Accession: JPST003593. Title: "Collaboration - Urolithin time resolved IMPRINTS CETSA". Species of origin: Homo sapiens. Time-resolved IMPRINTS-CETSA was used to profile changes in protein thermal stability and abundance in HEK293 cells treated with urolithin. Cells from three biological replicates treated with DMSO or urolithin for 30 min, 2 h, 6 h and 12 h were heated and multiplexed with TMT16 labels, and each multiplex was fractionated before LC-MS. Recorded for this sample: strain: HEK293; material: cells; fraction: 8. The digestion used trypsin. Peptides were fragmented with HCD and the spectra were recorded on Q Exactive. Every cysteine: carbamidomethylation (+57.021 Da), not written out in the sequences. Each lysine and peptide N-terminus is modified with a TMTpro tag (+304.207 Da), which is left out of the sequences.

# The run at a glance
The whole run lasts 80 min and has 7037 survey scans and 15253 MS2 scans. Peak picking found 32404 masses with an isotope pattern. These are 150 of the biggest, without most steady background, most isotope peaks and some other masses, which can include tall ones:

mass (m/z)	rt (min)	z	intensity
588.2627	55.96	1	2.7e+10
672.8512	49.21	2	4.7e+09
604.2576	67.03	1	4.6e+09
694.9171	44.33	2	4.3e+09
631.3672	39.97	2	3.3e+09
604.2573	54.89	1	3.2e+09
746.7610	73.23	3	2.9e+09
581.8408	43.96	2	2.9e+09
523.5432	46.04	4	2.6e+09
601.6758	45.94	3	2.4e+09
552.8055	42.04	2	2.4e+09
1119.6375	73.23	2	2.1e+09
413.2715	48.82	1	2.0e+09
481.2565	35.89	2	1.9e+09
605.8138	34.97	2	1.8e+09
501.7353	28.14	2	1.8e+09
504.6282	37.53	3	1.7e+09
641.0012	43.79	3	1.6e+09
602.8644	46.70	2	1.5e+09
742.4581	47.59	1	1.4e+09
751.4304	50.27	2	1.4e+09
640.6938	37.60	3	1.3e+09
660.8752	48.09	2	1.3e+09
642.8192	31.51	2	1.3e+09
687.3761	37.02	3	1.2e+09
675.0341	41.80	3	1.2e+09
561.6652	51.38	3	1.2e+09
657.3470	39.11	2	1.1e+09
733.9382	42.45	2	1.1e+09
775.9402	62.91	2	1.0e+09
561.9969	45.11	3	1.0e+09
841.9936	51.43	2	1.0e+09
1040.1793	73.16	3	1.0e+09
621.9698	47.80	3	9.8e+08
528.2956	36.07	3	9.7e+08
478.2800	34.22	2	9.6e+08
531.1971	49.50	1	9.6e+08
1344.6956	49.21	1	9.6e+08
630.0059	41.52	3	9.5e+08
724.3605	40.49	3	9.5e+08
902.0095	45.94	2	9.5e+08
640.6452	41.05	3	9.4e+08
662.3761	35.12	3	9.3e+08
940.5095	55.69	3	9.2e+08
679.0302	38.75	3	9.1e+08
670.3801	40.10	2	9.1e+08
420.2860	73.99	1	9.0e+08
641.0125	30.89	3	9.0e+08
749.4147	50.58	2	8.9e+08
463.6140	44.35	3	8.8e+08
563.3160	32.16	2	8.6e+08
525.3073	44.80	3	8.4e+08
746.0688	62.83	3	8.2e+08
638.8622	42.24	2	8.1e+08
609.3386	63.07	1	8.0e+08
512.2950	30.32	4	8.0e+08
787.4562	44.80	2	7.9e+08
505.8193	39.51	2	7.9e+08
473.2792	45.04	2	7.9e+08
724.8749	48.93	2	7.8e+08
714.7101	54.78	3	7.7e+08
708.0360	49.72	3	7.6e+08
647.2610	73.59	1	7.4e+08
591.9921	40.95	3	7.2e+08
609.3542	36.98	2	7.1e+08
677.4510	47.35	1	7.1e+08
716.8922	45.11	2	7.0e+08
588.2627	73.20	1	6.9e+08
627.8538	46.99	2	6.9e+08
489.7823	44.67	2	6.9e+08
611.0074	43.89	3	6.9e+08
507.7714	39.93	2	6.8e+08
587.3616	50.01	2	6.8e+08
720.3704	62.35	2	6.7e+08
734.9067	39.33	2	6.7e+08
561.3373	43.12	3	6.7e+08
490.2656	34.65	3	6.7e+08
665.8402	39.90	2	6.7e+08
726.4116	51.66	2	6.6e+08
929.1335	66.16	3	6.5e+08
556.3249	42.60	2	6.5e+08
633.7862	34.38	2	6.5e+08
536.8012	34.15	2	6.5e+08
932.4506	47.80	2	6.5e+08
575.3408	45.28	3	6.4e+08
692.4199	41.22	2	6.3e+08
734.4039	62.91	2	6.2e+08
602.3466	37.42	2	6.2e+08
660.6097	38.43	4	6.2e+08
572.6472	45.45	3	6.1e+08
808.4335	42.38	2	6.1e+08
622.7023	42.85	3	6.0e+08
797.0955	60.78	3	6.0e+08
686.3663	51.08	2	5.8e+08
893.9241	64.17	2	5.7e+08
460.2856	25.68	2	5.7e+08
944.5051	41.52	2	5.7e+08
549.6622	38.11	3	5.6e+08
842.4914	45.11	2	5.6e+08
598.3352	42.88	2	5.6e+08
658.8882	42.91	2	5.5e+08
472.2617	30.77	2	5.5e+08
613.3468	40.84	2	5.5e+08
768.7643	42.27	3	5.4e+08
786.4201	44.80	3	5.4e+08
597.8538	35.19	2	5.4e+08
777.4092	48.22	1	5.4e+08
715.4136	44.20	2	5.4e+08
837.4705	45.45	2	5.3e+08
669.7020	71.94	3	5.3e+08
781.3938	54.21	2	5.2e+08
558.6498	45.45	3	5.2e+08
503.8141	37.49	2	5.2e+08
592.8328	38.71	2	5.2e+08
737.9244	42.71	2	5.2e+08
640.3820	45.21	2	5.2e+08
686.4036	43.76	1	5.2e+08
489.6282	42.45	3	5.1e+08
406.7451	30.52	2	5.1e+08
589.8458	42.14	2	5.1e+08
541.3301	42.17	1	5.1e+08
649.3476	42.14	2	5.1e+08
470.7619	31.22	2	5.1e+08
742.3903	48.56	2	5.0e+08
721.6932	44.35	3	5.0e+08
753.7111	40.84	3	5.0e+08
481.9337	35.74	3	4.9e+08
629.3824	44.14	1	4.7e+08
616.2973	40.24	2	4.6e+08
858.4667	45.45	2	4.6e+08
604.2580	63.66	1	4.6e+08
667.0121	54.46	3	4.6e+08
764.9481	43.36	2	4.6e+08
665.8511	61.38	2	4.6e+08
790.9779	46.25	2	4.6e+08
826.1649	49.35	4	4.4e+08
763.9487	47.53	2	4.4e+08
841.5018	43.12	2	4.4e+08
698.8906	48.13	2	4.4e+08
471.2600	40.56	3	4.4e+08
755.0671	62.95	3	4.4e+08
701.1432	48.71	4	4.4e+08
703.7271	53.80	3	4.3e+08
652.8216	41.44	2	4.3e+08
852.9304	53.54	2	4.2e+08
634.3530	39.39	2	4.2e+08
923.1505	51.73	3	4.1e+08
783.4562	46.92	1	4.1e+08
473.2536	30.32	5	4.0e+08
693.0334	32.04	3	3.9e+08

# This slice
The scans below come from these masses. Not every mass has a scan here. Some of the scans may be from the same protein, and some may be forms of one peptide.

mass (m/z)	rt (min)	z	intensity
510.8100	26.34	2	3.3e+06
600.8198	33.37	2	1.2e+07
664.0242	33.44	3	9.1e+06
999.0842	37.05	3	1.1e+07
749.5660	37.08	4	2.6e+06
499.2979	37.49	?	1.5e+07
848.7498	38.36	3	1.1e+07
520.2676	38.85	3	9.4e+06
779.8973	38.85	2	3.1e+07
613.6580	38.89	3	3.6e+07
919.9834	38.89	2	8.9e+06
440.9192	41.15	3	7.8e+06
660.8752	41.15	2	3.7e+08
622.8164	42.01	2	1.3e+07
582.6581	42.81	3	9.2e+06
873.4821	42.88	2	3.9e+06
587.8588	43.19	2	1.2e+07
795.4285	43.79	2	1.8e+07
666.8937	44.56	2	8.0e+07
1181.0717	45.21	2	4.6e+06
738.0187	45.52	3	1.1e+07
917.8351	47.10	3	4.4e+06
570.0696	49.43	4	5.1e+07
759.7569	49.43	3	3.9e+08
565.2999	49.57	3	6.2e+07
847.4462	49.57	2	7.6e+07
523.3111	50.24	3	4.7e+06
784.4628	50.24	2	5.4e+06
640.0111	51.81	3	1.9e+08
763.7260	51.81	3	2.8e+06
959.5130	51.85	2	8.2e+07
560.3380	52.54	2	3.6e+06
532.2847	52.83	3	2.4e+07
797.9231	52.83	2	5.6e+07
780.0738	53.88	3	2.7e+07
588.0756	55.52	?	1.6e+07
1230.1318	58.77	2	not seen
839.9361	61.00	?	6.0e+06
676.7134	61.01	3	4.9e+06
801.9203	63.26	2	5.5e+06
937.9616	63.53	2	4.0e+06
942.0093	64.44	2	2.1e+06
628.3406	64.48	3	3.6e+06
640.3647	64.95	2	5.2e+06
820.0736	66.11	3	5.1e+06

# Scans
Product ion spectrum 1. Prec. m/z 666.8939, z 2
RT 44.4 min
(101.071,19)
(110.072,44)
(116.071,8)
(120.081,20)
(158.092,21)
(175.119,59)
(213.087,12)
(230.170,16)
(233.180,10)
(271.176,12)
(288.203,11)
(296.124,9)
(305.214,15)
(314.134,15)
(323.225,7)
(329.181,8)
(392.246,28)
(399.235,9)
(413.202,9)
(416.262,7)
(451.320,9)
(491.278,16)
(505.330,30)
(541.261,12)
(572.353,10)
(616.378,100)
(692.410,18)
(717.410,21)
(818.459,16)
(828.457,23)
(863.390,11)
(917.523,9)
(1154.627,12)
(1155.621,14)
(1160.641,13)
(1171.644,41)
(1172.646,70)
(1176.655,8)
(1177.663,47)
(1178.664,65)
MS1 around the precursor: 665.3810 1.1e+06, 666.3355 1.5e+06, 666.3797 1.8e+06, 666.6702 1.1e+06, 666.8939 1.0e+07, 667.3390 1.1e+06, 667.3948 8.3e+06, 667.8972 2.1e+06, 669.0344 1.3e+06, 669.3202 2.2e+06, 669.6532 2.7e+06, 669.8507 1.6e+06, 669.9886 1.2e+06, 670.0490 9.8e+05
Interpretation: SLPDTVQIR (prob. 99%)
Identified fragments: Q immonium (101.071), y1-NH3+ (158.092), y1+ (175.119), y2-NH3+ (271.176), y2+ (288.203), int(PDT-H2O) (296.124), tag ion (305.214), int(PDT) (314.134), int(TVQ) (329.181), b1+ (392.246), y3-NH3+ (399.235), int(PDTV) (413.202), y3+ (416.262), b2+ (505.330), int(PDTVQ) (541.261), y5+ (616.378), b4+ (717.410), b5+ (818.459), y7+ (828.457), b6+ (917.523)

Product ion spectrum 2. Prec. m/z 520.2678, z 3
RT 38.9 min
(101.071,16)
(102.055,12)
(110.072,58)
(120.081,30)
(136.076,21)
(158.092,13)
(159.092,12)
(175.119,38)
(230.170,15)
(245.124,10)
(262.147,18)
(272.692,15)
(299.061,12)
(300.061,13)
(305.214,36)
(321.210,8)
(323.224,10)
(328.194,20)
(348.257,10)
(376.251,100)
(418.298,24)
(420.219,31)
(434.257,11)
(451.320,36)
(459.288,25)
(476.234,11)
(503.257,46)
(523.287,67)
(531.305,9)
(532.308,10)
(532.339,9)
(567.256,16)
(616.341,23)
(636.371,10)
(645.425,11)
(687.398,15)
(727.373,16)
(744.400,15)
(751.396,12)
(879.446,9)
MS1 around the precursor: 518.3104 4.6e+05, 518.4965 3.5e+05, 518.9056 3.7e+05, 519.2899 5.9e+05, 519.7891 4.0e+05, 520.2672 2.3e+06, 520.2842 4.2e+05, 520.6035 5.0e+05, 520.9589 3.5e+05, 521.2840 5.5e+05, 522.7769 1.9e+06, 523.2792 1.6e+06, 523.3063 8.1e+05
Interpretation: AM[Oxidation]LDQLM[Oxidation]GTSR (prob. 99%)
Identified fragments: Q immonium (101.071), y1-NH3+ (158.092), y1+ (175.119), y2-NH3+ (245.124), tag ion (305.214), a1+ (348.257), b1+ (376.251), y4+ (420.219), b2-CH4SO+ (459.288), y5-CH4SO+ (503.257), b2+ (523.287), y5+ (567.256), y6-CH4SO+ (616.341), b3+ (636.371), b4-CH4SO+ (687.398), y7-CH4SO+ (744.400), b4+ (751.396)

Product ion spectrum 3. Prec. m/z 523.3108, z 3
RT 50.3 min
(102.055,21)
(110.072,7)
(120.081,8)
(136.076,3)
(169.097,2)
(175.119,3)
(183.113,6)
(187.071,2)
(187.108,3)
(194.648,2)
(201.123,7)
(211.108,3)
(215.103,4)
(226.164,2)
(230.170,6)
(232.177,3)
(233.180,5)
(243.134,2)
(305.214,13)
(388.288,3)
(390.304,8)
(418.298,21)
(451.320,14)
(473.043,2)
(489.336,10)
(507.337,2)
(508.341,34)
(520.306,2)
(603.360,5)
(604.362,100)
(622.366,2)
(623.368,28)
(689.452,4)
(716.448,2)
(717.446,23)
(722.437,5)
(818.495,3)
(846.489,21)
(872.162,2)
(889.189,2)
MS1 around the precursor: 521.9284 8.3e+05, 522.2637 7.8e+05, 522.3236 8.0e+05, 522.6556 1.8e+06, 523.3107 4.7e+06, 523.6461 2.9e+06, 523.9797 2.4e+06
Interpretation: IADIEVDGK (prob. 99%)
Identified fragments: E immonium (102.055), int(AD) (187.071), int(VD-CO) (187.108), int(VD) (215.103), y1++ (226.164), int(IE) (243.134), tag ion (305.214), a1+ (390.304), b1+ (418.298), y1+ (451.320), b2+ (489.336), y2+ (508.341), b3+ (604.362), y3+ (623.368), a4+ (689.452), b4+ (717.446), y4+ (722.437), a5+ (818.495), b5+ (846.489)

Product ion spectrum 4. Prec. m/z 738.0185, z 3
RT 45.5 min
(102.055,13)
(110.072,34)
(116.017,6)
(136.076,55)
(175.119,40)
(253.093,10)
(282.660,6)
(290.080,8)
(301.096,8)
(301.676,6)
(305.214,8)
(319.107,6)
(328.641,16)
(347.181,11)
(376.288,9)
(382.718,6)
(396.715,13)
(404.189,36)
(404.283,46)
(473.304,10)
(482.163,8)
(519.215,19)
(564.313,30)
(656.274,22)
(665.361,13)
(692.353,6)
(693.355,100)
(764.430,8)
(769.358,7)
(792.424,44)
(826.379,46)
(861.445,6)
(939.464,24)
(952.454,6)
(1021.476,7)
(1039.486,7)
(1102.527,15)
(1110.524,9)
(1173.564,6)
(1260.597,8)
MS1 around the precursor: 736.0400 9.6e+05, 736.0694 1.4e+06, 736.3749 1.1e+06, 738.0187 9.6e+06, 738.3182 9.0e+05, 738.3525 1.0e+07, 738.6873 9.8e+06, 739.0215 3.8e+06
Interpretation: VCEVCSAYLGLHDNDR (prob. 99%)
Identified fragments: E immonium (102.055), H immonium (110.072), Y immonium (136.076), y1+ (175.119), int(HD) (253.093), int(CE) (290.080), int(CSA-H2O) (301.096), tag ion (305.214), int(CSA) (319.107), y5++ (328.641), a1+ (376.288), y3+ (404.189), b1+ (404.283), int(HDND) (482.163), y4+ (519.215), b2+ (564.313), y5+ (656.274), a3+ (665.361), b3+ (693.355), a4+ (764.430), y6+ (769.358), b4+ (792.424), y7+ (826.379), y8+ (939.464), b5+ (952.454), b6-H2O+ (1021.476), b6+ (1039.486), y9+ (1102.527), b7+ (1110.524), y10+ (1173.564), y11+ (1260.597)

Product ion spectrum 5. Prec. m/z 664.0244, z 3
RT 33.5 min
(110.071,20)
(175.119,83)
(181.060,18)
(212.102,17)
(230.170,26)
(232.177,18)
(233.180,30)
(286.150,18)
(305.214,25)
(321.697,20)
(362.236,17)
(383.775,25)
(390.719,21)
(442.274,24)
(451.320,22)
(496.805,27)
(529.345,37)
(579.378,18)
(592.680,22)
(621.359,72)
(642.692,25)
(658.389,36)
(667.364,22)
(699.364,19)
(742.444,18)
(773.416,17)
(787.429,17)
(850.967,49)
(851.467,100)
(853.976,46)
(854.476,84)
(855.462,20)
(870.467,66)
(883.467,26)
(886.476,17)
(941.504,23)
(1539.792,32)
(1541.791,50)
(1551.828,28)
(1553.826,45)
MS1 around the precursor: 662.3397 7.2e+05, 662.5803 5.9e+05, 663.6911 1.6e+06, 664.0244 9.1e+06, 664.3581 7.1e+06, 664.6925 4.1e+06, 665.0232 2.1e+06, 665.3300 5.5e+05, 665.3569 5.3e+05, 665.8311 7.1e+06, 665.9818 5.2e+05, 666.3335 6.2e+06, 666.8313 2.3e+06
Interpretation: GKM[Oxidation]DM[Oxidation]EEIIQR (prob. 99%)
Identified fragments: y1+ (175.119), y2-NH3+ (286.150), tag ion (305.214), b1+ (362.236), y4+ (529.345), precursor-CH4SO+++ (642.692), y5+ (658.389), y6+ (787.429), y7-CH4SO+ (870.467)

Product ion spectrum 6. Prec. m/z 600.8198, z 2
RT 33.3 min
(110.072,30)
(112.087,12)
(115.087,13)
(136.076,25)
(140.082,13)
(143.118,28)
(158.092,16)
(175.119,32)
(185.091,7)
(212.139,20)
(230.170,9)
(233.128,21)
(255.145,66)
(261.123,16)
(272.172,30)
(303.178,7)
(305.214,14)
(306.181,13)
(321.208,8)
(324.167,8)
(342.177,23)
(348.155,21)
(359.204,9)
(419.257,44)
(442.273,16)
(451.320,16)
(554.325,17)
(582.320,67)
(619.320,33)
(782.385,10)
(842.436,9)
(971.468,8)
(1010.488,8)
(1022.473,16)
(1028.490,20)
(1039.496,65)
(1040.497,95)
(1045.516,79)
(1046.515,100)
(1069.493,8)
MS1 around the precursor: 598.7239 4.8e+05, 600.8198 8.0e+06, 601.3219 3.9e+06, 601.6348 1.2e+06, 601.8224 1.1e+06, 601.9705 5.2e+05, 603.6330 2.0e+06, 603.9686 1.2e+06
Interpretation: NYPYSPR (prob. 99%)
Identified fragments: R-NH3 immonium (112.087), Y immonium (136.076), y1-NH3+ (158.092), y1+ (175.119), y2-NH3+ (255.145), y2+ (272.172), tag ion (305.214), y3-NH3+ (342.177), int(PYS) (348.155), y3+ (359.204), b1+ (419.257), a2+ (554.325), b2+ (582.320), y5+ (619.320), y6+ (782.385), b4+ (842.436)

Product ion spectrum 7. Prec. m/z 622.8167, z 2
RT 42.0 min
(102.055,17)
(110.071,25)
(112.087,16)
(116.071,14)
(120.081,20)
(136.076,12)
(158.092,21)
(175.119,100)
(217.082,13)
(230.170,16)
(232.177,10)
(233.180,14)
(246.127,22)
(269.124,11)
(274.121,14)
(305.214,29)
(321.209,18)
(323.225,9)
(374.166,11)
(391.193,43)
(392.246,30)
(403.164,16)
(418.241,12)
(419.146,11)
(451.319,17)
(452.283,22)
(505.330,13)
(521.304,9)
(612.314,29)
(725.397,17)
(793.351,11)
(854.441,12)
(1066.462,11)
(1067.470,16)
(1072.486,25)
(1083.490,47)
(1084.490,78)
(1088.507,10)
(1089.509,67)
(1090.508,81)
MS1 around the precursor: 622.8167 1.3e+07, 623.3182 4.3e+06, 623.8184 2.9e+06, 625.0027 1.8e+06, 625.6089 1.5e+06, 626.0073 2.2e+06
Interpretation: FCLESER (prob. 98%)
Identified fragments: E immonium (102.055), R-NH3 immonium (112.087), F immonium (120.081), y1-NH3+ (158.092), y1+ (175.119), tag ion (305.214), y3-NH3+ (374.166), y3+ (391.193), int(CLE) (403.164), b1+ (452.283), b2+ (612.314), b3+ (725.397), y6+ (793.351), b4+ (854.441)

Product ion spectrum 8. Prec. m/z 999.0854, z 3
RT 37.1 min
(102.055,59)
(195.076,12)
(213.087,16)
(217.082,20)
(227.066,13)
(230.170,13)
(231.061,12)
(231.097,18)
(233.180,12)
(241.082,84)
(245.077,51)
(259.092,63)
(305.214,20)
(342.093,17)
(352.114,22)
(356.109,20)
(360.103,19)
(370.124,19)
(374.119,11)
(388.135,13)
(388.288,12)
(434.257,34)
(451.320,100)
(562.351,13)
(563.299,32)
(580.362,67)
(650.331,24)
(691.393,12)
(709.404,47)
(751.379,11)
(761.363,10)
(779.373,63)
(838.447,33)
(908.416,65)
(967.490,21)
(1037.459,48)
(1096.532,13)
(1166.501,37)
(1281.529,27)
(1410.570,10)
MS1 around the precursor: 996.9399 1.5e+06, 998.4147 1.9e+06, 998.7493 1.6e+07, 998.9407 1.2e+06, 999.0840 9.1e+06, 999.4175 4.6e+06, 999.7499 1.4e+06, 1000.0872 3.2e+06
Interpretation: EESEEEEDEDDEEEEEEEK at M+1 (prob. 99%)
Identified fragments: E immonium (102.055), int(ES) (217.082), int(ED-H2O) (227.066), int(DD) (231.061), int(EE-CO) (231.097), int(EE-H2O) (241.082), int(ED) (245.077), int(EE) (259.092), tag ion (305.214), int(DED-H2O) (342.093), int(EED-H2O) (356.109), int(DED) (360.103), int(EEE-H2O) (370.124), int(EED) (374.119), int(EEE) (388.135), b1+ (434.257), y1+ (451.320), y2-H2O+ (562.351), b2+ (563.299), y2+ (580.362), b3+ (650.331), y3-H2O+ (691.393), y3+ (709.404), a4+ (751.379), b4-H2O+ (761.363), b4+ (779.373), y4+ (838.447), b5+ (908.416), y5+ (967.490), b6+ (1037.459), y6+ (1096.532), b7+ (1166.501), b8+ (1281.529), b9+ (1410.570)

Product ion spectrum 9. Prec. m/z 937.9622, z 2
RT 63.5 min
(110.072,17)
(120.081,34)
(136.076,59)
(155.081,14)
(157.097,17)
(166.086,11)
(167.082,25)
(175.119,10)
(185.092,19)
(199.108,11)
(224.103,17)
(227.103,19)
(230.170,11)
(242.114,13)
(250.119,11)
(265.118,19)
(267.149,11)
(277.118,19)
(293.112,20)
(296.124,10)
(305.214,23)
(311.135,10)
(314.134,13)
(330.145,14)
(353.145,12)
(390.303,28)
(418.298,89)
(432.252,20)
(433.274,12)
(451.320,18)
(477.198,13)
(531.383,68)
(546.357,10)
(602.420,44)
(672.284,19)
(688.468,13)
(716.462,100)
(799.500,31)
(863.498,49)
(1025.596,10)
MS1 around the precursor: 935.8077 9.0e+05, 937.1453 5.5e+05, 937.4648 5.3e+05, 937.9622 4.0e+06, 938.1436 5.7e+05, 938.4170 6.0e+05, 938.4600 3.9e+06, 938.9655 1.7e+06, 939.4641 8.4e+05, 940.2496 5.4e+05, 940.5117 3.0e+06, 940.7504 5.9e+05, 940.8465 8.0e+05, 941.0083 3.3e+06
Interpretation: LIANM[Oxidation]PESGPSYEF (prob. 75%); or something unlisted (prob. 25%)
Identified fragments: F immonium (120.081), Y immonium (136.076), int(GP) (155.081), int(PS-CO) (157.097), y1+ (166.086), int(PS-H2O) (167.082), int(PS) (185.092), int(PE-CO) (199.108), int(SGP-H2O) (224.103), int(PE) (227.103), int(SGP) (242.114), int(YE-CO) (265.118), y2-H2O+ (277.118), int(YE) (293.112), int(PES-H2O) (296.124), tag ion (305.214), int(PES) (314.134), a1+ (390.303), b1+ (418.298), int(PSYE) (477.198), b2+ (531.383), b3+ (602.420), a4+ (688.468), b4+ (716.462), b5-CH4SO+ (799.500), b5+ (863.498), b7-CH4SO+ (1025.596)

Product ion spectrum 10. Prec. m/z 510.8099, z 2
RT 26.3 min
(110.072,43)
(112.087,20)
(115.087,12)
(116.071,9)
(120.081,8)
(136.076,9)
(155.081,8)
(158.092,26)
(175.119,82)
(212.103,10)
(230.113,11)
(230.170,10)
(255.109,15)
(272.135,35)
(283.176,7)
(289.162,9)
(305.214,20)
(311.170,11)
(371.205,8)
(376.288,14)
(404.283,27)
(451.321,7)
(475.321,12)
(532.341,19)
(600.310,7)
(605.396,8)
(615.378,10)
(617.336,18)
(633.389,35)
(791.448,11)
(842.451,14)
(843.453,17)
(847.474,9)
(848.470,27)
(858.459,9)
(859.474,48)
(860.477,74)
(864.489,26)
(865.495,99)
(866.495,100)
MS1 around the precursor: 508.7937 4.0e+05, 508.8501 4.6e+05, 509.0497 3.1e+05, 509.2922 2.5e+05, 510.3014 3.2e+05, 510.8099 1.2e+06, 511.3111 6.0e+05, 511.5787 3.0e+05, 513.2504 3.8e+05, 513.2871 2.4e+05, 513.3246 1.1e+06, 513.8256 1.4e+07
Interpretation: VAGTVNR (prob. 99%)
Identified fragments: R-NH3 immonium (112.087), y1-NH3+ (158.092), y1+ (175.119), int(AGT-H2O) (212.103), int(AGT) (230.113), y2-NH3+ (272.135), y2+ (289.162), tag ion (305.214), y3-NH3+ (371.205), a1+ (376.288), b1+ (404.283), b2+ (475.321), b3+ (532.341), y6-NH3+ (600.310), a4+ (605.396), b4-H2O+ (615.378), y6+ (617.336), b4+ (633.389)

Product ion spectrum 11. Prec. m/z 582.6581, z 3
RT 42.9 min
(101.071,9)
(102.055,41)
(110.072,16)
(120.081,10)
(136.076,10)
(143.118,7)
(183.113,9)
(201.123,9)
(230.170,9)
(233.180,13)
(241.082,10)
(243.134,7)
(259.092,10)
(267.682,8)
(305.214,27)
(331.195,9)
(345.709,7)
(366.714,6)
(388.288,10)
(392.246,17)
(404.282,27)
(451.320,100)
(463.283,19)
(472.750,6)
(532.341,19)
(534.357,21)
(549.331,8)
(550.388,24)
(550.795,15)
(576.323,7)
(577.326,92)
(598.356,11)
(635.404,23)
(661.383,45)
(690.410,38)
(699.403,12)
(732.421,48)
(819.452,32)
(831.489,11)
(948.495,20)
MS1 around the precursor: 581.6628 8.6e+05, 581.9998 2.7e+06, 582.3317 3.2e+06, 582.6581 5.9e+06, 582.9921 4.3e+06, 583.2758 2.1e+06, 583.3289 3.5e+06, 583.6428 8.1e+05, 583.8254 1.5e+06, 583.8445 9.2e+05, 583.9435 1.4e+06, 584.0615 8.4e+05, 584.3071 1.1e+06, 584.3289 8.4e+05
Interpretation: SANLEEVTM[Oxidation]K (prob. 99%)
Identified fragments: E immonium (102.055), int(VT-H2O) (183.113), int(VT) (201.123), int(EE-H2O) (241.082), int(LE) (243.134), int(EE) (259.092), tag ion (305.214), b1+ (392.246), y1+ (451.320), b2+ (463.283), y2-CH4SO+ (534.357), a3+ (549.331), y7-H2O++ (576.323), b3+ (577.326), y2+ (598.356), y3-CH4SO+ (635.404), b4+ (690.410), y3+ (699.403), b5+ (819.452), b6+ (948.495)

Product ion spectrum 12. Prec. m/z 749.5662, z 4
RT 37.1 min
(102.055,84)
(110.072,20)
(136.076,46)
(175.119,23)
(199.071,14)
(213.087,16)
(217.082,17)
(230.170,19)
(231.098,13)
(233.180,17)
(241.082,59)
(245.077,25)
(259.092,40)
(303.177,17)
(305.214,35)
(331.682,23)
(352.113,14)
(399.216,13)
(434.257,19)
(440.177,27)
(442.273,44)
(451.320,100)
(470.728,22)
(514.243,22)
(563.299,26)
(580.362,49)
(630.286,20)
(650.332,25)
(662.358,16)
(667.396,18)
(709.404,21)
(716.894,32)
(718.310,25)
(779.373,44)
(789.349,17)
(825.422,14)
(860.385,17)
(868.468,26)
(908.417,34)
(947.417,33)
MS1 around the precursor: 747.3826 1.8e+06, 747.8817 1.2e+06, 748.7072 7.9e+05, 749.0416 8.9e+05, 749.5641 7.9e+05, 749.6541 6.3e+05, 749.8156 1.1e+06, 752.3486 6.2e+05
Interpretation: EESEEEEDEDDEEEEEEEK at M+1 (prob. 90%)
Identified fragments: E immonium (102.055), tag ion (305.214), b1+ (434.257), y1+ (451.320), b2+ (563.299), y2+ (580.362), b3+ (650.332), y3+ (709.404), b4+ (779.373), b5+ (908.417)

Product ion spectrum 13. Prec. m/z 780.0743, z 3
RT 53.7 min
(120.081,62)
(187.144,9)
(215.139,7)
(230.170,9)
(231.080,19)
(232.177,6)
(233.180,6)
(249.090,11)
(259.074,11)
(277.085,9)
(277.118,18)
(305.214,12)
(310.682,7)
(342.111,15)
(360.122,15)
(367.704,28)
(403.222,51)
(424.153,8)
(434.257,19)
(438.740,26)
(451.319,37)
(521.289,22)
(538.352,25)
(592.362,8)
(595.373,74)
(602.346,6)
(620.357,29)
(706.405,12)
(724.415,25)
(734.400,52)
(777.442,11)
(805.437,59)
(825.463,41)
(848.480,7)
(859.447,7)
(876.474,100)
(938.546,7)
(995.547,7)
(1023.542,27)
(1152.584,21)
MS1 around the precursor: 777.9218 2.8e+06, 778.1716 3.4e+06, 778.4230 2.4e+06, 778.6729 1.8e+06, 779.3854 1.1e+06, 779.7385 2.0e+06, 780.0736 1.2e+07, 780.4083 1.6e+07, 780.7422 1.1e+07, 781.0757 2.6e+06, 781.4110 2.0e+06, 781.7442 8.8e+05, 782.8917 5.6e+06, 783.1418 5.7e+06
Interpretation: ESVNAAFEM[Oxidation]TLTEGSK (prob. 99%)
Identified fragments: F immonium (120.081), int(TL-CO) (187.144), int(TL) (215.139), int(M[Oxidation]T-H2O) (231.080), int(M[Oxidation]T) (249.090), int(EM[Oxidation]-H2O) (259.074), int(EM[Oxidation]) (277.085), int(FE) (277.118), tag ion (305.214), int(FEM[Oxidation]) (424.153), b1+ (434.257), y1+ (451.319), b2+ (521.289), y2+ (538.352), a3+ (592.362), y3+ (595.373), b3-H2O+ (602.346), b3+ (620.357), y4-H2O+ (706.405), y4+ (724.415), b4+ (734.400), a5+ (777.442), b5+ (805.437), y5+ (825.463), a6+ (848.480), b6-NH3+ (859.447), b6+ (876.474), y6+ (938.546), a7+ (995.547), b7+ (1023.542), b8+ (1152.584)

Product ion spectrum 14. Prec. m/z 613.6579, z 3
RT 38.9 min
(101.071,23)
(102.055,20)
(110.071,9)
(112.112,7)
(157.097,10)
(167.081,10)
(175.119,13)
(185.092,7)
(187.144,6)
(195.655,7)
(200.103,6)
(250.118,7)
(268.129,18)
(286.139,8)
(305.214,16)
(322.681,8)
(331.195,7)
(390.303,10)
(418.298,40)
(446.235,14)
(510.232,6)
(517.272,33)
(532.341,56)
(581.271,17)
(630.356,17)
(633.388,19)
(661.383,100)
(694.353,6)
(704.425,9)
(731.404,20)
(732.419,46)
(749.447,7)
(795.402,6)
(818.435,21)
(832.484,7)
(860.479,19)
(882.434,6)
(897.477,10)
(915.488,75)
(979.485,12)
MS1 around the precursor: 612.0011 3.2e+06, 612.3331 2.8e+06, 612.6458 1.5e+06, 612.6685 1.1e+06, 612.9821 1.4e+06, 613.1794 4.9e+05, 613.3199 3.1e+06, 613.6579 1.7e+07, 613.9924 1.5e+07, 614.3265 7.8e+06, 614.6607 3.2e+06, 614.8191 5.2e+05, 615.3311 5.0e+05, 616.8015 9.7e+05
Interpretation: LNEAQPSTIATSM[Oxidation]R (prob. 99%)
Identified fragments: Q immonium (101.071), E immonium (102.055), int(PS-CO) (157.097), int(PS-H2O) (167.081), y1+ (175.119), int(PS) (185.092), int(AQ) (200.103), int(PST-H2O) (268.129), int(PST) (286.139), tag ion (305.214), a1+ (390.303), b1+ (418.298), y4-CH4SO+ (446.235), y4+ (510.232), y5-CH4SO+ (517.272), b2+ (532.341), y5+ (581.271), y6-CH4SO+ (630.356), a3+ (633.388), b3+ (661.383), y6+ (694.353), a4+ (704.425), y7-CH4SO+ (731.404), b4+ (732.419), y7+ (795.402), y8-CH4SO+ (818.435), a5+ (832.484), b5+ (860.479), y8+ (882.434), y9-CH4SO+ (915.488), y9+ (979.485)

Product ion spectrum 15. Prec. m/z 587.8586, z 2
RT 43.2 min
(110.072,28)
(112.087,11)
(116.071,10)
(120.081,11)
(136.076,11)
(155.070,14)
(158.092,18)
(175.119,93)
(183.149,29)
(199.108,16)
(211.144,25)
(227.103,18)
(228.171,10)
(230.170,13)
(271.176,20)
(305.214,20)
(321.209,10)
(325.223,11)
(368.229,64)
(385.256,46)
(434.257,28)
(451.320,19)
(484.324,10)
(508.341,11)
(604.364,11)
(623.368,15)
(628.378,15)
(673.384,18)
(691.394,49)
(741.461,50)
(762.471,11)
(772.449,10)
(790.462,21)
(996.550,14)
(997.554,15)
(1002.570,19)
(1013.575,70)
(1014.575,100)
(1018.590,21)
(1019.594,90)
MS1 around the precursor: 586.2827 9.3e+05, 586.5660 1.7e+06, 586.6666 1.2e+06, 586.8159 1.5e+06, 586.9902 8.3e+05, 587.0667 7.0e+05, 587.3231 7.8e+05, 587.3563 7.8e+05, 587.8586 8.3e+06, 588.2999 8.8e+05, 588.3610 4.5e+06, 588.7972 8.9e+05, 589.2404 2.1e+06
Interpretation: ELGSVPLR (prob. 99%)
Identified fragments: R-NH3 immonium (112.087), y1-NH3+ (158.092), y1+ (175.119), int(PL-CO) (183.149), int(PL) (211.144), y2-NH3+ (271.176), tag ion (305.214), y3-NH3+ (368.229), y3+ (385.256), b1+ (434.257), y4+ (484.324), b3+ (604.364), y6+ (628.378), b4-H2O+ (673.384), b4+ (691.394), y7+ (741.461), a5+ (762.471), b5-H2O+ (772.449), b5+ (790.462)

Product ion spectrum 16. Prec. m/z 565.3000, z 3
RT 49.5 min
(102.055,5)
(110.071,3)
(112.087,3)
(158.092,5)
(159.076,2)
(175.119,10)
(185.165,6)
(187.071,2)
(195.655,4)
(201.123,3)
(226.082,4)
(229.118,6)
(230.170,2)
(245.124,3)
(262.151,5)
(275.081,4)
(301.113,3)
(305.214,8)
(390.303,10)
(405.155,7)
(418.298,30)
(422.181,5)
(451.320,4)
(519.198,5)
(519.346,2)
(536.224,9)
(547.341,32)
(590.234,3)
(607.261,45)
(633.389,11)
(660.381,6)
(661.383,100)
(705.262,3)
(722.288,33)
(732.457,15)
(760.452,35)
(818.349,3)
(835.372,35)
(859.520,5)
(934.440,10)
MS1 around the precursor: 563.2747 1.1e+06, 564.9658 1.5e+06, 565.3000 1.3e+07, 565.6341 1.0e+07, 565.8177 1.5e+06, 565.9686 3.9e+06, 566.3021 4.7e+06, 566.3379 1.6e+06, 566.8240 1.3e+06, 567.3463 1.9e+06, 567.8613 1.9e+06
Interpretation: IENVVLDANCSR (prob. 99%)
Identified fragments: E immonium (102.055), R-NH3 immonium (112.087), y1-NH3+ (158.092), int(DA-CO) (159.076), y1+ (175.119), int(DA) (187.071), int(LD-CO) (201.123), int(LD) (229.118), y2-NH3+ (245.124), y2+ (262.151), int(NC) (275.081), int(DAN) (301.113), tag ion (305.214), a1+ (390.303), y3-NH3+ (405.155), b1+ (418.298), y3+ (422.181), y4-NH3+ (519.198), a2+ (519.346), y4+ (536.224), b2+ (547.341), y5-NH3+ (590.234), y5+ (607.261), a3+ (633.389), b3+ (661.383), y6-NH3+ (705.262), y6+ (722.288), a4+ (732.457), b4+ (760.452), y7-NH3+ (818.349), y7+ (835.372), b5+ (859.520), y8+ (934.440)

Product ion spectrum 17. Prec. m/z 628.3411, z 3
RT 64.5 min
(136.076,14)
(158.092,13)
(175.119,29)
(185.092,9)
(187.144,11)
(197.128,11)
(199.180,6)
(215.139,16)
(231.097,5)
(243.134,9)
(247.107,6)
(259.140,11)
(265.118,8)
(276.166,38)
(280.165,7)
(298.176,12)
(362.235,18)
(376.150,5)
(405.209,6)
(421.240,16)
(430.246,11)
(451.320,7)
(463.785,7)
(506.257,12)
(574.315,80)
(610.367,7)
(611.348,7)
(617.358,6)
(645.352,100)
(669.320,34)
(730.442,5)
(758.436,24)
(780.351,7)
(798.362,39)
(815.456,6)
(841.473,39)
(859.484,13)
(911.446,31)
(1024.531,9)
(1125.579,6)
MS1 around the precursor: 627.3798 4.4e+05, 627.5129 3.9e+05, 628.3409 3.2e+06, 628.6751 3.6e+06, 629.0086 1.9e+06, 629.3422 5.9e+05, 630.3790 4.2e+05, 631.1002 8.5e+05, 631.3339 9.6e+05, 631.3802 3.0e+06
Interpretation: GPDALTLLEYTETR (prob. 99%)
Identified fragments: Y immonium (136.076), y1-NH3+ (158.092), y1+ (175.119), int(LT-CO) (187.144), int(LT-H2O) (197.128), int(LT) (215.139), int(TE) (231.097), int(LE) (243.134), int(YT-H2O) (247.107), y2-NH3+ (259.140), int(YT) (265.118), y2+ (276.166), b1+ (362.235), y3+ (405.209), y4+ (506.257), b3+ (574.315), a4+ (617.358), b4+ (645.352), y5+ (669.320), a5+ (730.442), b5+ (758.436), y6-H2O+ (780.351), y6+ (798.362), b6-H2O+ (841.473), b6+ (859.484), y7+ (911.446), y8+ (1024.531), y9+ (1125.579)

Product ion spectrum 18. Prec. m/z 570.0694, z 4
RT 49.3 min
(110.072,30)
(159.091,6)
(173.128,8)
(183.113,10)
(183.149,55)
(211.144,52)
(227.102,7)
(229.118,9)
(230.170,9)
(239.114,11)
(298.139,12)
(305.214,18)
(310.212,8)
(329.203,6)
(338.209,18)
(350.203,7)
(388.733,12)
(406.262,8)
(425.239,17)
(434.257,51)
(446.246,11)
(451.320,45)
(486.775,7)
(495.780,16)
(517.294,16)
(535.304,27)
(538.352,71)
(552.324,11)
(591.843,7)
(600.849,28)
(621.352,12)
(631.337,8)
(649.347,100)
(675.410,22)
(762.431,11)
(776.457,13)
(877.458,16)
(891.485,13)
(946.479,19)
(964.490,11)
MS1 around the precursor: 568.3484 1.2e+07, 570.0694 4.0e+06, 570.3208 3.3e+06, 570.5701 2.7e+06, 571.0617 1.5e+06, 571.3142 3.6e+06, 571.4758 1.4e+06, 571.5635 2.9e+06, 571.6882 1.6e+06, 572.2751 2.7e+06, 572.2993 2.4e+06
Interpretation: ETNLDSLPLVDTHSK (prob. 99%)
Identified fragments: H immonium (110.072), int(LP-CO) (183.149), int(LP) (211.144), int(LD) (229.118), int(TH) (239.114), tag ion (305.214), int(PLV) (310.212), y3-H2O++ (329.203), y3++ (338.209), y4++ (388.733), a1+ (406.262), int(PLVD) (425.239), b1+ (434.257), y5++ (446.246), y1+ (451.320), y6-H2O++ (486.775), y6++ (495.780), b2-H2O+ (517.294), b2+ (535.304), y2+ (538.352), y7++ (552.324), y8-H2O++ (591.843), y8++ (600.849), a3+ (621.352), b3-H2O+ (631.337), b3+ (649.347), y3+ (675.410), b4+ (762.431), y4+ (776.457), b5+ (877.458), y5+ (891.485), b6-H2O+ (946.479), b6+ (964.490)

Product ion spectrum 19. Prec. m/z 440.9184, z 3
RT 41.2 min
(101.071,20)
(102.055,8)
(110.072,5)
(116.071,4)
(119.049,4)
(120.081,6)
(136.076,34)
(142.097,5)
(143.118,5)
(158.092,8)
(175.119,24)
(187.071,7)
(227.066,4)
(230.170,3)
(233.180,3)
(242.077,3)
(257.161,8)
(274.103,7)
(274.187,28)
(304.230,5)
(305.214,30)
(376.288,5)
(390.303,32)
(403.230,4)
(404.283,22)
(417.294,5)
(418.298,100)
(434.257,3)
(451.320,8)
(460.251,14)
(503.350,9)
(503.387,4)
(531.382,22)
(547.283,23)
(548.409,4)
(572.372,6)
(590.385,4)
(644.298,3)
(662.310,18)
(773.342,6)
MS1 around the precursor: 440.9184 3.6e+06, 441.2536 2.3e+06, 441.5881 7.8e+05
Interpretation: LLQDSGEVR (prob. 99%)
Identified fragments: Q immonium (101.071), E immonium (102.055), y1-NH3+ (158.092), y1+ (175.119), int(GE) (187.071), y2-NH3+ (257.161), int(SGE) (274.103), y2+ (274.187), tag ion (305.214), a1+ (390.303), y3+ (403.230), b1+ (418.298), y4+ (460.251), a2+ (503.387), b2+ (531.382), y5+ (547.283), y6-H2O+ (644.298), y6+ (662.310), y7-NH3+ (773.342)

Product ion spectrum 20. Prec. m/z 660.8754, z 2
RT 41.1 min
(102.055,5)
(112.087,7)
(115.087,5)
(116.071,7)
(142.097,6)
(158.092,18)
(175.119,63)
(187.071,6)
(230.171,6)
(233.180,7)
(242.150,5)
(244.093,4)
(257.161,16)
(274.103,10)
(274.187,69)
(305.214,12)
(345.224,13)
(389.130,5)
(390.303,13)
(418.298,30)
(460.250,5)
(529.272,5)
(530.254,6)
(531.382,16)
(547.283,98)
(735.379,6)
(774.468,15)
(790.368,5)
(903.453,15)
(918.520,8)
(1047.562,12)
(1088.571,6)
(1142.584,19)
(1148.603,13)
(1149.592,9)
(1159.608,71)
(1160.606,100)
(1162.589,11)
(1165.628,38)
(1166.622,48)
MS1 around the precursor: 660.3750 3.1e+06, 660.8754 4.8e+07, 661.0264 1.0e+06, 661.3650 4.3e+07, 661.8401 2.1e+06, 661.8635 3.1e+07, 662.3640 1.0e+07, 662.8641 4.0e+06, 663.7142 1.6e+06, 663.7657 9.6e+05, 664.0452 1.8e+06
The same neutral mass as scan 19, in a different charge state and at about the same time. Recurring here: scan 19's b1+, b2+, y1+, y2+, y4+ and y5+.
Interpretation: LLQDSGEVR (prob. 99%)
Identified fragments: E immonium (102.055), R-NH3 immonium (112.087), y1-NH3+ (158.092), y1+ (175.119), int(GE) (187.071), int(LQ) (242.150), int(QD) (244.093), y2-NH3+ (257.161), int(SGE) (274.103), y2+ (274.187), tag ion (305.214), int(DSGE) (389.130), a1+ (390.303), b1+ (418.298), y4+ (460.250), y5-H2O+ (529.272), y5-NH3+ (530.254), b2+ (531.382), y5+ (547.283), b4+ (774.468), y7+ (790.368), y8+ (903.453), b6+ (918.520), b7+ (1047.562)

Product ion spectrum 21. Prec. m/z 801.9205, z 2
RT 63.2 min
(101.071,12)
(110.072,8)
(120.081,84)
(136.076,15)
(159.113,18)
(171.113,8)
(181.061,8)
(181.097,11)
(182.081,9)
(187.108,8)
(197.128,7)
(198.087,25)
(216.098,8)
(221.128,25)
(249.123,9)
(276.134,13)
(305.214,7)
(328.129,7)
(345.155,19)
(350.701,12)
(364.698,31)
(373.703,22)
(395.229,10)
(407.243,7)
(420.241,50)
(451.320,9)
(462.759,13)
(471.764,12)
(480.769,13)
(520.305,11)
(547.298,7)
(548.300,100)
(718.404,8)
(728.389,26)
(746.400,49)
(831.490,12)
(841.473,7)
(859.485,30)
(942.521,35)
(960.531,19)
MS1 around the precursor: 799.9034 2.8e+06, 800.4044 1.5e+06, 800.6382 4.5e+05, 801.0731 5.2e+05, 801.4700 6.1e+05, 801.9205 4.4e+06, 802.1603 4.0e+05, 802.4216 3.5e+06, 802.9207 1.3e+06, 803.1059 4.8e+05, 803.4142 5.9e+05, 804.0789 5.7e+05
Interpretation: DQPTLTFQSVY (prob. 99%)
Identified fragments: Q immonium (101.071), F immonium (120.081), Y immonium (136.076), int(SV-CO) (159.113), y1+ (182.081), int(SV) (187.108), int(QS-H2O) (198.087), int(QS) (216.098), int(TF-CO) (221.128), int(TF) (249.123), int(FQ) (276.134), tag ion (305.214), b1+ (420.241), a2+ (520.305), b2+ (548.300), a4+ (718.404), b4-H2O+ (728.389), b4+ (746.400), a5+ (831.490), b5-H2O+ (841.473), b5+ (859.485), b6-H2O+ (942.521), b6+ (960.531)

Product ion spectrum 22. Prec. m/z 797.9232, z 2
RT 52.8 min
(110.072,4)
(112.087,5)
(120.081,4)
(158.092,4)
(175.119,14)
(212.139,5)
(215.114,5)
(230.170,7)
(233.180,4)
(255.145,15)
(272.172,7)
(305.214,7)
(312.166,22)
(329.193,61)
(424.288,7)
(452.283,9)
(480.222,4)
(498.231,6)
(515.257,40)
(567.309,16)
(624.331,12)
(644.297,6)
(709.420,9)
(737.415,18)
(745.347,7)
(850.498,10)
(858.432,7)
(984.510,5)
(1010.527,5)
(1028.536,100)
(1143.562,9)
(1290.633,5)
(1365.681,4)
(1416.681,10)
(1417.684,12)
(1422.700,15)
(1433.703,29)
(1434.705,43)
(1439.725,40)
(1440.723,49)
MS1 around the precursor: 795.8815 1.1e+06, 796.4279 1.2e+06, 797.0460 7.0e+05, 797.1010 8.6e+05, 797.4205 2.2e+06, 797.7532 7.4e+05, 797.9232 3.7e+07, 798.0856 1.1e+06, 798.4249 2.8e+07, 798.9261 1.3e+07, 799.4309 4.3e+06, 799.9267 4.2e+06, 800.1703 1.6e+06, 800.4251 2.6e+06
Interpretation: FDGILTEGEGPR (prob. 99%)
Identified fragments: R-NH3 immonium (112.087), F immonium (120.081), y1-NH3+ (158.092), y1+ (175.119), y2-NH3+ (255.145), y2+ (272.172), tag ion (305.214), y3-NH3+ (312.166), y3+ (329.193), a1+ (424.288), b1+ (452.283), y5-NH3+ (498.231), y5+ (515.257), b2+ (567.309), b3+ (624.331), y6+ (644.297), a4+ (709.420), b4+ (737.415), y7+ (745.347), b5+ (850.498), y8+ (858.432), y10-H2O+ (1010.527), y10+ (1028.536), y11+ (1143.562)

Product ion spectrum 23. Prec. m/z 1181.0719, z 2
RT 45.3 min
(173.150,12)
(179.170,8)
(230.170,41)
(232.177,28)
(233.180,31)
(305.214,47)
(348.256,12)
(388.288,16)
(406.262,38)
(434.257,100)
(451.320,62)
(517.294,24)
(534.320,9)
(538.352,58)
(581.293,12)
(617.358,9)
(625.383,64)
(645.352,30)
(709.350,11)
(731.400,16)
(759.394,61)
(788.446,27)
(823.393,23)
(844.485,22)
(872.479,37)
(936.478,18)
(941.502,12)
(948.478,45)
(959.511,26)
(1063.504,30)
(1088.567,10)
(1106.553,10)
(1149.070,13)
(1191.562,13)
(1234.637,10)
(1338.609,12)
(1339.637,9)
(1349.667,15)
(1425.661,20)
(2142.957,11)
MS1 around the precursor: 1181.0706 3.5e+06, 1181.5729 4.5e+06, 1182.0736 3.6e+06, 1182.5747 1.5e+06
Interpretation: EM[Oxidation]QNLSFQDCYSSK (prob. 99%)
Identified fragments: tag ion (305.214), a1+ (406.262), b1+ (434.257), y1+ (451.320), b2-CH4SO+ (517.294), y2+ (538.352), b2+ (581.293), y3+ (625.383), b3-CH4SO+ (645.352), b3+ (709.350), b4-CH4SO+ (759.394), y4+ (788.446), b4+ (823.393), b5-CH4SO+ (872.479), b5+ (936.478), y5+ (948.478), b6-CH4SO+ (959.511), y6+ (1063.504), precursor-CH4SO++ (1149.070), y7+ (1191.562), b8-CH4SO+ (1234.637), b9-CH4SO+ (1349.667), y9+ (1425.661)

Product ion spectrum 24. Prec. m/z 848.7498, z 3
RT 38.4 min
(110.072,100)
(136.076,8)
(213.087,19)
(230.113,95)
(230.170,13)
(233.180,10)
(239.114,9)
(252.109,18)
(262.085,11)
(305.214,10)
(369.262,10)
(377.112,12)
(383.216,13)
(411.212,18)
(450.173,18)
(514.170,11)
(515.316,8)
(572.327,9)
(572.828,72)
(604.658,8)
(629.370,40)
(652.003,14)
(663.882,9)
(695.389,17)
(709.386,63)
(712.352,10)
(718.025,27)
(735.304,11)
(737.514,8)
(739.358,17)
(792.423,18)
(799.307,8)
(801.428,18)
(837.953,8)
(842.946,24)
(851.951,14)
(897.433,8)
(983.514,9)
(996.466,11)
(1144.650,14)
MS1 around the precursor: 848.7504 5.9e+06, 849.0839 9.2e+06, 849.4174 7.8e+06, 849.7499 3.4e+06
Interpretation: KYEDICPSTHNM[Oxidation]DVPN (prob. 99%)
Identified fragments: H immonium (110.072), Y immonium (136.076), y2-NH3+ (213.087), y2+ (230.113), int(TH) (239.114), int(HN) (252.109), int(NM[Oxidation]) (262.085), tag ion (305.214), b1++ (369.262), int(NM[Oxidation]D) (377.112), int(HNM[Oxidation]D) (514.170), b3++ (515.316), b4++ (572.828), b5++ (629.370), b6++ (709.386), b1+ (737.514), b8-H2O++ (792.423), b8++ (801.428), b9-H2O++ (842.946), b9++ (851.951), b4+ (1144.650)

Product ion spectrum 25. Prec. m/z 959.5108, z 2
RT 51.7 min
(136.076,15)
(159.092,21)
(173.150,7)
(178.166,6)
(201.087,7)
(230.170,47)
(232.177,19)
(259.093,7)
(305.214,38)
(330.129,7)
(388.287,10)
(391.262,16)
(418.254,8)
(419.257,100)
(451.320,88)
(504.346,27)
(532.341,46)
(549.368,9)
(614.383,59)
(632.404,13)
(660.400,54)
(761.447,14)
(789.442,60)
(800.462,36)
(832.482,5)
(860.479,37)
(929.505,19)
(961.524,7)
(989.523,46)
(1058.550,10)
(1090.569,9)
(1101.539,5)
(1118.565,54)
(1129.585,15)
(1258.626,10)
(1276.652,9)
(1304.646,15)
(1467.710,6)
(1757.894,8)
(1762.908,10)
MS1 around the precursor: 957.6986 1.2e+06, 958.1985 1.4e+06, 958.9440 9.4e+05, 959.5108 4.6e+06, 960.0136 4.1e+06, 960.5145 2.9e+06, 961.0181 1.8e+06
Interpretation: NLQEAEEWYK (prob. 99%)
Identified fragments: Y immonium (136.076), W immonium (159.092), int(EA) (201.087), int(EE) (259.093), tag ion (305.214), int(EAE) (330.129), a1+ (391.262), b1+ (419.257), y1+ (451.320), a2+ (504.346), b2+ (532.341), y2+ (614.383), a3+ (632.404), b3+ (660.400), a4+ (761.447), b4+ (789.442), y3+ (800.462), a5+ (832.482), b5+ (860.479), y4+ (929.505), a6+ (961.524), b6+ (989.523), y5+ (1058.550), a7+ (1090.569), b7-NH3+ (1101.539), b7+ (1118.565), y6+ (1129.585), y7+ (1258.626), a8+ (1276.652), b8+ (1304.646), b9+ (1467.710)

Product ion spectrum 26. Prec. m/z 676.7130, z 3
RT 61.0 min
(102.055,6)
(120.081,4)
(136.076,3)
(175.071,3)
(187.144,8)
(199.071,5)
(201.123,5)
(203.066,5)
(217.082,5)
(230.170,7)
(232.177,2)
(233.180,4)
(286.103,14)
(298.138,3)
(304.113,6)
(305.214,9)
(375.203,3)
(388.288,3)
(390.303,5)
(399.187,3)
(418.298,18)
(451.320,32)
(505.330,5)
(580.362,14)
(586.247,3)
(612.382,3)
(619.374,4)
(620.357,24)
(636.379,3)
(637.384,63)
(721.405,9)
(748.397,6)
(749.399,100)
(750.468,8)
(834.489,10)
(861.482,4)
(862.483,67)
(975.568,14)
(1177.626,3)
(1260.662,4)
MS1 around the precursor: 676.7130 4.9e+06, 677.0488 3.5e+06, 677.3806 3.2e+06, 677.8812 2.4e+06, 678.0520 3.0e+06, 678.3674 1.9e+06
Interpretation: ISDEILSDTIGEK (prob. 99%)
Identified fragments: E immonium (102.055), int(SD-CO) (175.071), int(DT-H2O) (199.071), int(LS) (201.123), int(SD) (203.066), int(DT) (217.082), int(SDT-H2O) (286.103), int(SDT) (304.113), tag ion (305.214), a1+ (390.303), b1+ (418.298), y1+ (451.320), b2+ (505.330), y2+ (580.362), y3-H2O+ (619.374), b3+ (620.357), y3+ (637.384), a4+ (721.405), b4+ (749.399), y4+ (750.468), y5-NH3+ (834.489), b5+ (862.483), b6+ (975.568), b8+ (1177.626), b9-H2O+ (1260.662)

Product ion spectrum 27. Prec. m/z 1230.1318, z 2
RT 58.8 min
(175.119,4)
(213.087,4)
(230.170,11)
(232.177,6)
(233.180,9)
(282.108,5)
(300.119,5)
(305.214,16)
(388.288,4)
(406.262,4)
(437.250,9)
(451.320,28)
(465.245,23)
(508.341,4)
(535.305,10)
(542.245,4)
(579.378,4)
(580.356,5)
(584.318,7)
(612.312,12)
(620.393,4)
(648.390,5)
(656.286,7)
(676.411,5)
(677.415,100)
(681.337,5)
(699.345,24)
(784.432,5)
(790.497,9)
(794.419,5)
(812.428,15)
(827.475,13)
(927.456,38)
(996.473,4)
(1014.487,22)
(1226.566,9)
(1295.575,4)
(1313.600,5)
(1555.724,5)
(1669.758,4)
Interpretation: CFSIDSPDSLENIPEK (prob. 99%)
Identified fragments: int(PD) (213.087), int(DSP-H2O) (282.108), int(DSP) (300.119), tag ion (305.214), a1+ (437.250), y1+ (451.320), b1+ (465.245), int(PDSLE) (542.245), y2+ (580.356), a2+ (584.318), b2+ (612.312), int(PDSLEN) (656.286), y3+ (677.415), b3-H2O+ (681.337), b3+ (699.345), a4+ (784.432), y4+ (790.497), b4-H2O+ (794.419), b4+ (812.428), b5+ (927.456), b6-H2O+ (996.473), b6+ (1014.487), b8+ (1226.566), b9+ (1313.600), b11+ (1555.724), b12+ (1669.758)

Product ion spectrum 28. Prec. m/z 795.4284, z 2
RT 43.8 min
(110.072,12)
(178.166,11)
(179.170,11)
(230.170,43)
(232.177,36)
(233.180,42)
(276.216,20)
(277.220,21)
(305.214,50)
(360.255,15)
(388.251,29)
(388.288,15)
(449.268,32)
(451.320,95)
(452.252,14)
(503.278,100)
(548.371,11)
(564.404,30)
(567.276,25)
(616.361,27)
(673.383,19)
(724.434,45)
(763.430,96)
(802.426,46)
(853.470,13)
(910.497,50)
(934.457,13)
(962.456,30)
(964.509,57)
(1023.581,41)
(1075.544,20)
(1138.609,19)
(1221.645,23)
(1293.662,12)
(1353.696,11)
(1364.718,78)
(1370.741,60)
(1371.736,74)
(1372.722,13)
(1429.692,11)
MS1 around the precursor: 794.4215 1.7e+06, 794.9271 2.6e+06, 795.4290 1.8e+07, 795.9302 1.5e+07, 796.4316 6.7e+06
Interpretation: M[Oxidation]DLGECLK (prob. 99%)
Identified fragments: tag ion (305.214), y1+ (451.320), b1+ (452.252), b2-CH4SO+ (503.278), y2+ (564.404), b2+ (567.276), b3-CH4SO+ (616.361), b4-CH4SO+ (673.383), y3+ (724.434), precursor-CH4SO++ (763.430), b5-CH4SO+ (802.426), y4+ (853.470), y5+ (910.497), b6-CH4SO+ (962.456), y6+ (1023.581), b7-CH4SO+ (1075.544), y7+ (1138.609)

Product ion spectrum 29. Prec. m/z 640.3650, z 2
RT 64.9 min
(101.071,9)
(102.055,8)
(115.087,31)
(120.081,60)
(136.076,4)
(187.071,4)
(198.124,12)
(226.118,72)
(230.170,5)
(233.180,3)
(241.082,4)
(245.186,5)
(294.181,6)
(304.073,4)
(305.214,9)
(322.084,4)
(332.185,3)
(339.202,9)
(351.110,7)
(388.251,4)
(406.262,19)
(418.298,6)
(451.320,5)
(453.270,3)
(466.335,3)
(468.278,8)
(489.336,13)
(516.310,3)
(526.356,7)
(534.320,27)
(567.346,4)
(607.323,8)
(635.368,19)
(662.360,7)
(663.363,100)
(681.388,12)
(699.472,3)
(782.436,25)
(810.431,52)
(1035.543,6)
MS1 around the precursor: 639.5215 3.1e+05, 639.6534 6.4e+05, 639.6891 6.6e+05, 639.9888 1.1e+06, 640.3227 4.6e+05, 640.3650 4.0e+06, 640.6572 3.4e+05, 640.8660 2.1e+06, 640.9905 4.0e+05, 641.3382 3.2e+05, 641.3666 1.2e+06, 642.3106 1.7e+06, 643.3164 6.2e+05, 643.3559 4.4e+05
Interpretation: TQEFPQIL (prob. 98%)
Identified fragments: Q immonium (101.071), E immonium (102.055), F immonium (120.081), int(PQ-CO) (198.124), int(PQ) (226.118), y2+ (245.186), tag ion (305.214), int(PQI) (339.202), b1+ (406.262), y4-NH3+ (453.270), b2-H2O+ (516.310), b2+ (534.320), a3+ (635.368), b3+ (663.363), a4+ (782.436), b4+ (810.431), b6+ (1035.543)

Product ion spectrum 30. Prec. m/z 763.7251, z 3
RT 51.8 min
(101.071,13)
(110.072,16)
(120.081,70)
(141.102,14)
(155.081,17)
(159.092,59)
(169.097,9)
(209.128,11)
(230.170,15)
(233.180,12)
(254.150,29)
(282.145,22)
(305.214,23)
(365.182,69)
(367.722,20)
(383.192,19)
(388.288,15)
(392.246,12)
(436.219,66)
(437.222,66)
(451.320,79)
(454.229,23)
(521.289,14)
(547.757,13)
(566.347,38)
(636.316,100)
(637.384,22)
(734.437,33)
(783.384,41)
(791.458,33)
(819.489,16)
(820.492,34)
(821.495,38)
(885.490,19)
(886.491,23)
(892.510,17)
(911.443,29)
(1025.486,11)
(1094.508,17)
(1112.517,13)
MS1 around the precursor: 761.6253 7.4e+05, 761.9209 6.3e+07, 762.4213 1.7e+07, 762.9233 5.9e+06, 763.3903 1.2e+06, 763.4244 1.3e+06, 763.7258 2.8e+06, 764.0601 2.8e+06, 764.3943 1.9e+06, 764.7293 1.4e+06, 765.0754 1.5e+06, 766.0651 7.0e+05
Interpretation: SEDFQNSVWTGPADK (prob. 99%)
Identified fragments: Q immonium (101.071), F immonium (120.081), int(PA-CO) (141.102), int(GP) (155.081), W immonium (159.092), int(PA) (169.097), tag ion (305.214), y4++ (367.722), b1+ (392.246), y1+ (451.320), b2+ (521.289), y2+ (566.347), b3+ (636.316), y3+ (637.384), y4+ (734.437), b4+ (783.384), y5+ (791.458), y6+ (892.510), b5+ (911.443), b6+ (1025.486), b7-H2O+ (1094.508), b7+ (1112.517)

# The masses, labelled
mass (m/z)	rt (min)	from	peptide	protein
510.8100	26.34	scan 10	VAGTVNR	EIF6
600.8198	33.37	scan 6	NYPYSPR	BABAM2
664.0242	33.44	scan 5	GKM[Oxidation]DM[Oxidation]EEIIQR	PAIP1
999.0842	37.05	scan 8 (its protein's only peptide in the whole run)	EESEEEEDEDDEEEEEEEK at M+1	DEK (rests on one peptide)
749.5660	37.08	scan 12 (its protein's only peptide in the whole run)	EESEEEEDEDDEEEEEEEK at M+1	DEK (rests on one peptide)
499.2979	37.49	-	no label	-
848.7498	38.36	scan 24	KYEDICPSTHNM[Oxidation]DVPN	EIF5A (or a close relative)
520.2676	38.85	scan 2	AM[Oxidation]LDQLM[Oxidation]GTSR	LUC7L2
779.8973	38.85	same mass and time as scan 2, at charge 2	AM[Oxidation]LDQLM[Oxidation]GTSR	LUC7L2
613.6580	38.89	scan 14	LNEAQPSTIATSM[Oxidation]R	EIF6
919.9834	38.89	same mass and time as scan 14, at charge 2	LNEAQPSTIATSM[Oxidation]R	EIF6
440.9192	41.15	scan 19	LLQDSGEVR	EIF5A
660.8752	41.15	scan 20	LLQDSGEVR	EIF5A
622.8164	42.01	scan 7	FCLESER	PAIP1
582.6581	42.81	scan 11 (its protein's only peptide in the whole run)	SANLEEVTM[Oxidation]K	DEK (rests on one peptide)
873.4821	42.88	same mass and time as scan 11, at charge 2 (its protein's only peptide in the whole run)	SANLEEVTM[Oxidation]K	DEK (rests on one peptide)
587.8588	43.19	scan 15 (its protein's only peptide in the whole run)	ELGSVPLR	MTHFSD (rests on one peptide)
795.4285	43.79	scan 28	M[Oxidation]DLGECLK	LUC7L2
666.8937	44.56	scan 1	SLPDTVQIR	EIF6
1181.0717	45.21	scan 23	EM[Oxidation]QNLSFQDCYSSK	ECHS1
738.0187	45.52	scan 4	VCEVCSAYLGLHDNDR	LUC7L2 (or a close relative)
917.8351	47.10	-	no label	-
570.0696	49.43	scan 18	ETNLDSLPLVDTHSK	VIM
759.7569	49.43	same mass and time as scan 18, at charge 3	ETNLDSLPLVDTHSK	VIM
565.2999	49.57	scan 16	IENVVLDANCSR	PAIP1
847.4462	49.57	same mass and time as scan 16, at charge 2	IENVVLDANCSR	PAIP1
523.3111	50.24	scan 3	IADIEVDGK	RHOC
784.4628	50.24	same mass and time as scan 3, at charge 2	IADIEVDGK	RHOC
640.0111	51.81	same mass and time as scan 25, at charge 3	NLQEAEEWYK	VIM (or a close relative)
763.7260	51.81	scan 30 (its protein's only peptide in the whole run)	SEDFQNSVWTGPADK	EFL1 (rests on one peptide)
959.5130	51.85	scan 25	NLQEAEEWYK	VIM (or a close relative)
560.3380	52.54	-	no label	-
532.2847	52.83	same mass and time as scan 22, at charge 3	FDGILTEGEGPR	ERO1A
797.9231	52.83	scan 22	FDGILTEGEGPR	ERO1A
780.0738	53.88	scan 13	ESVNAAFEM[Oxidation]TLTEGSK	ECHS1
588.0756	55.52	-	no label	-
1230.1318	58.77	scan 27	CFSIDSPDSLENIPEK	RHOC (or a close relative)
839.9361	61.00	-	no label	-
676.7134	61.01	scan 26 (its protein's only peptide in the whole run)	ISDEILSDTIGEK	TMEM184C (rests on one peptide)
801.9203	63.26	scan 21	DQPTLTFQSVY	BABAM2
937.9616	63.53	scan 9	LIANM[Oxidation]PESGPSYEF (uncertain)	ERO1A, if the peptide is right
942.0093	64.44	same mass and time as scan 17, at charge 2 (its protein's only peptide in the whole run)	GPDALTLLEYTETR	CDK5RAP3 (rests on one peptide)
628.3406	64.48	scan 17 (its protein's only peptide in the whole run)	GPDALTLLEYTETR	CDK5RAP3 (rests on one peptide)
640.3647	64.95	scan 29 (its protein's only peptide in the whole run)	TQEFPQIL	ERAP1 (rests on one peptide)
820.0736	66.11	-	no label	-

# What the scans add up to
- Scans 1, 10 and 14: 3 peptides of Eukaryotic translation initiation factor 6 (EIF6, P56537). These scans cover residues 87-95, 182-188 and 224-237 of its 245 residues.
- Scans 2, 4 and 28: 3 peptides of Putative RNA-binding protein Luc7-like 2 (LUC7L2, Q9Y383). These scans cover residues 9-19, 54-61 and 189-204 of its 392 residues. 1 of the peptides could also come from a close relative.
- Scans 3 and 27: 2 peptides of Rho-related GTP-binding protein RhoC (RHOC, P08134). These scans cover residues 43-51 and 83-98 of its 193 residues. 1 of the peptides could also come from a close relative.
- Scans 5, 7 and 16: 3 peptides of Polyadenylate-binding protein-interacting protein 1 (PAIP1, Q9H074). These scans cover residues 338-360 and 469-475 of its 479 residues.
- Scans 6 and 21: 2 peptides of BRISC and BRCA1-A complex member 2 (BABAM2, Q9NXR7). These scans cover residues 321-331 and 346-352 of its 383 residues.
- Scans 8, 11 and 12: 2 peptides of Protein DEK (DEK, P35659). These scans cover residues 30-48 and 335-344 of its 375 residues.
- Scans 13 and 23: 2 peptides of Enoyl-CoA hydratase, mitochondrial (ECHS1, P30084). These scans cover residues 102-115 and 242-257 of its 290 residues.
- Scans 18 and 25: 2 peptides of Vimentin (VIM, P08670). These scans cover residues 283-292 and 425-439 of its 466 residues. 1 of the peptides could also come from a close relative.
- Scans 19, 20 and 24: 2 peptides of Eukaryotic translation initiation factor 5A-1 (EIF5A, P63241). These scans cover residues 68-83 and 101-109 of its 154 residues. 1 of the peptides could also come from a close relative.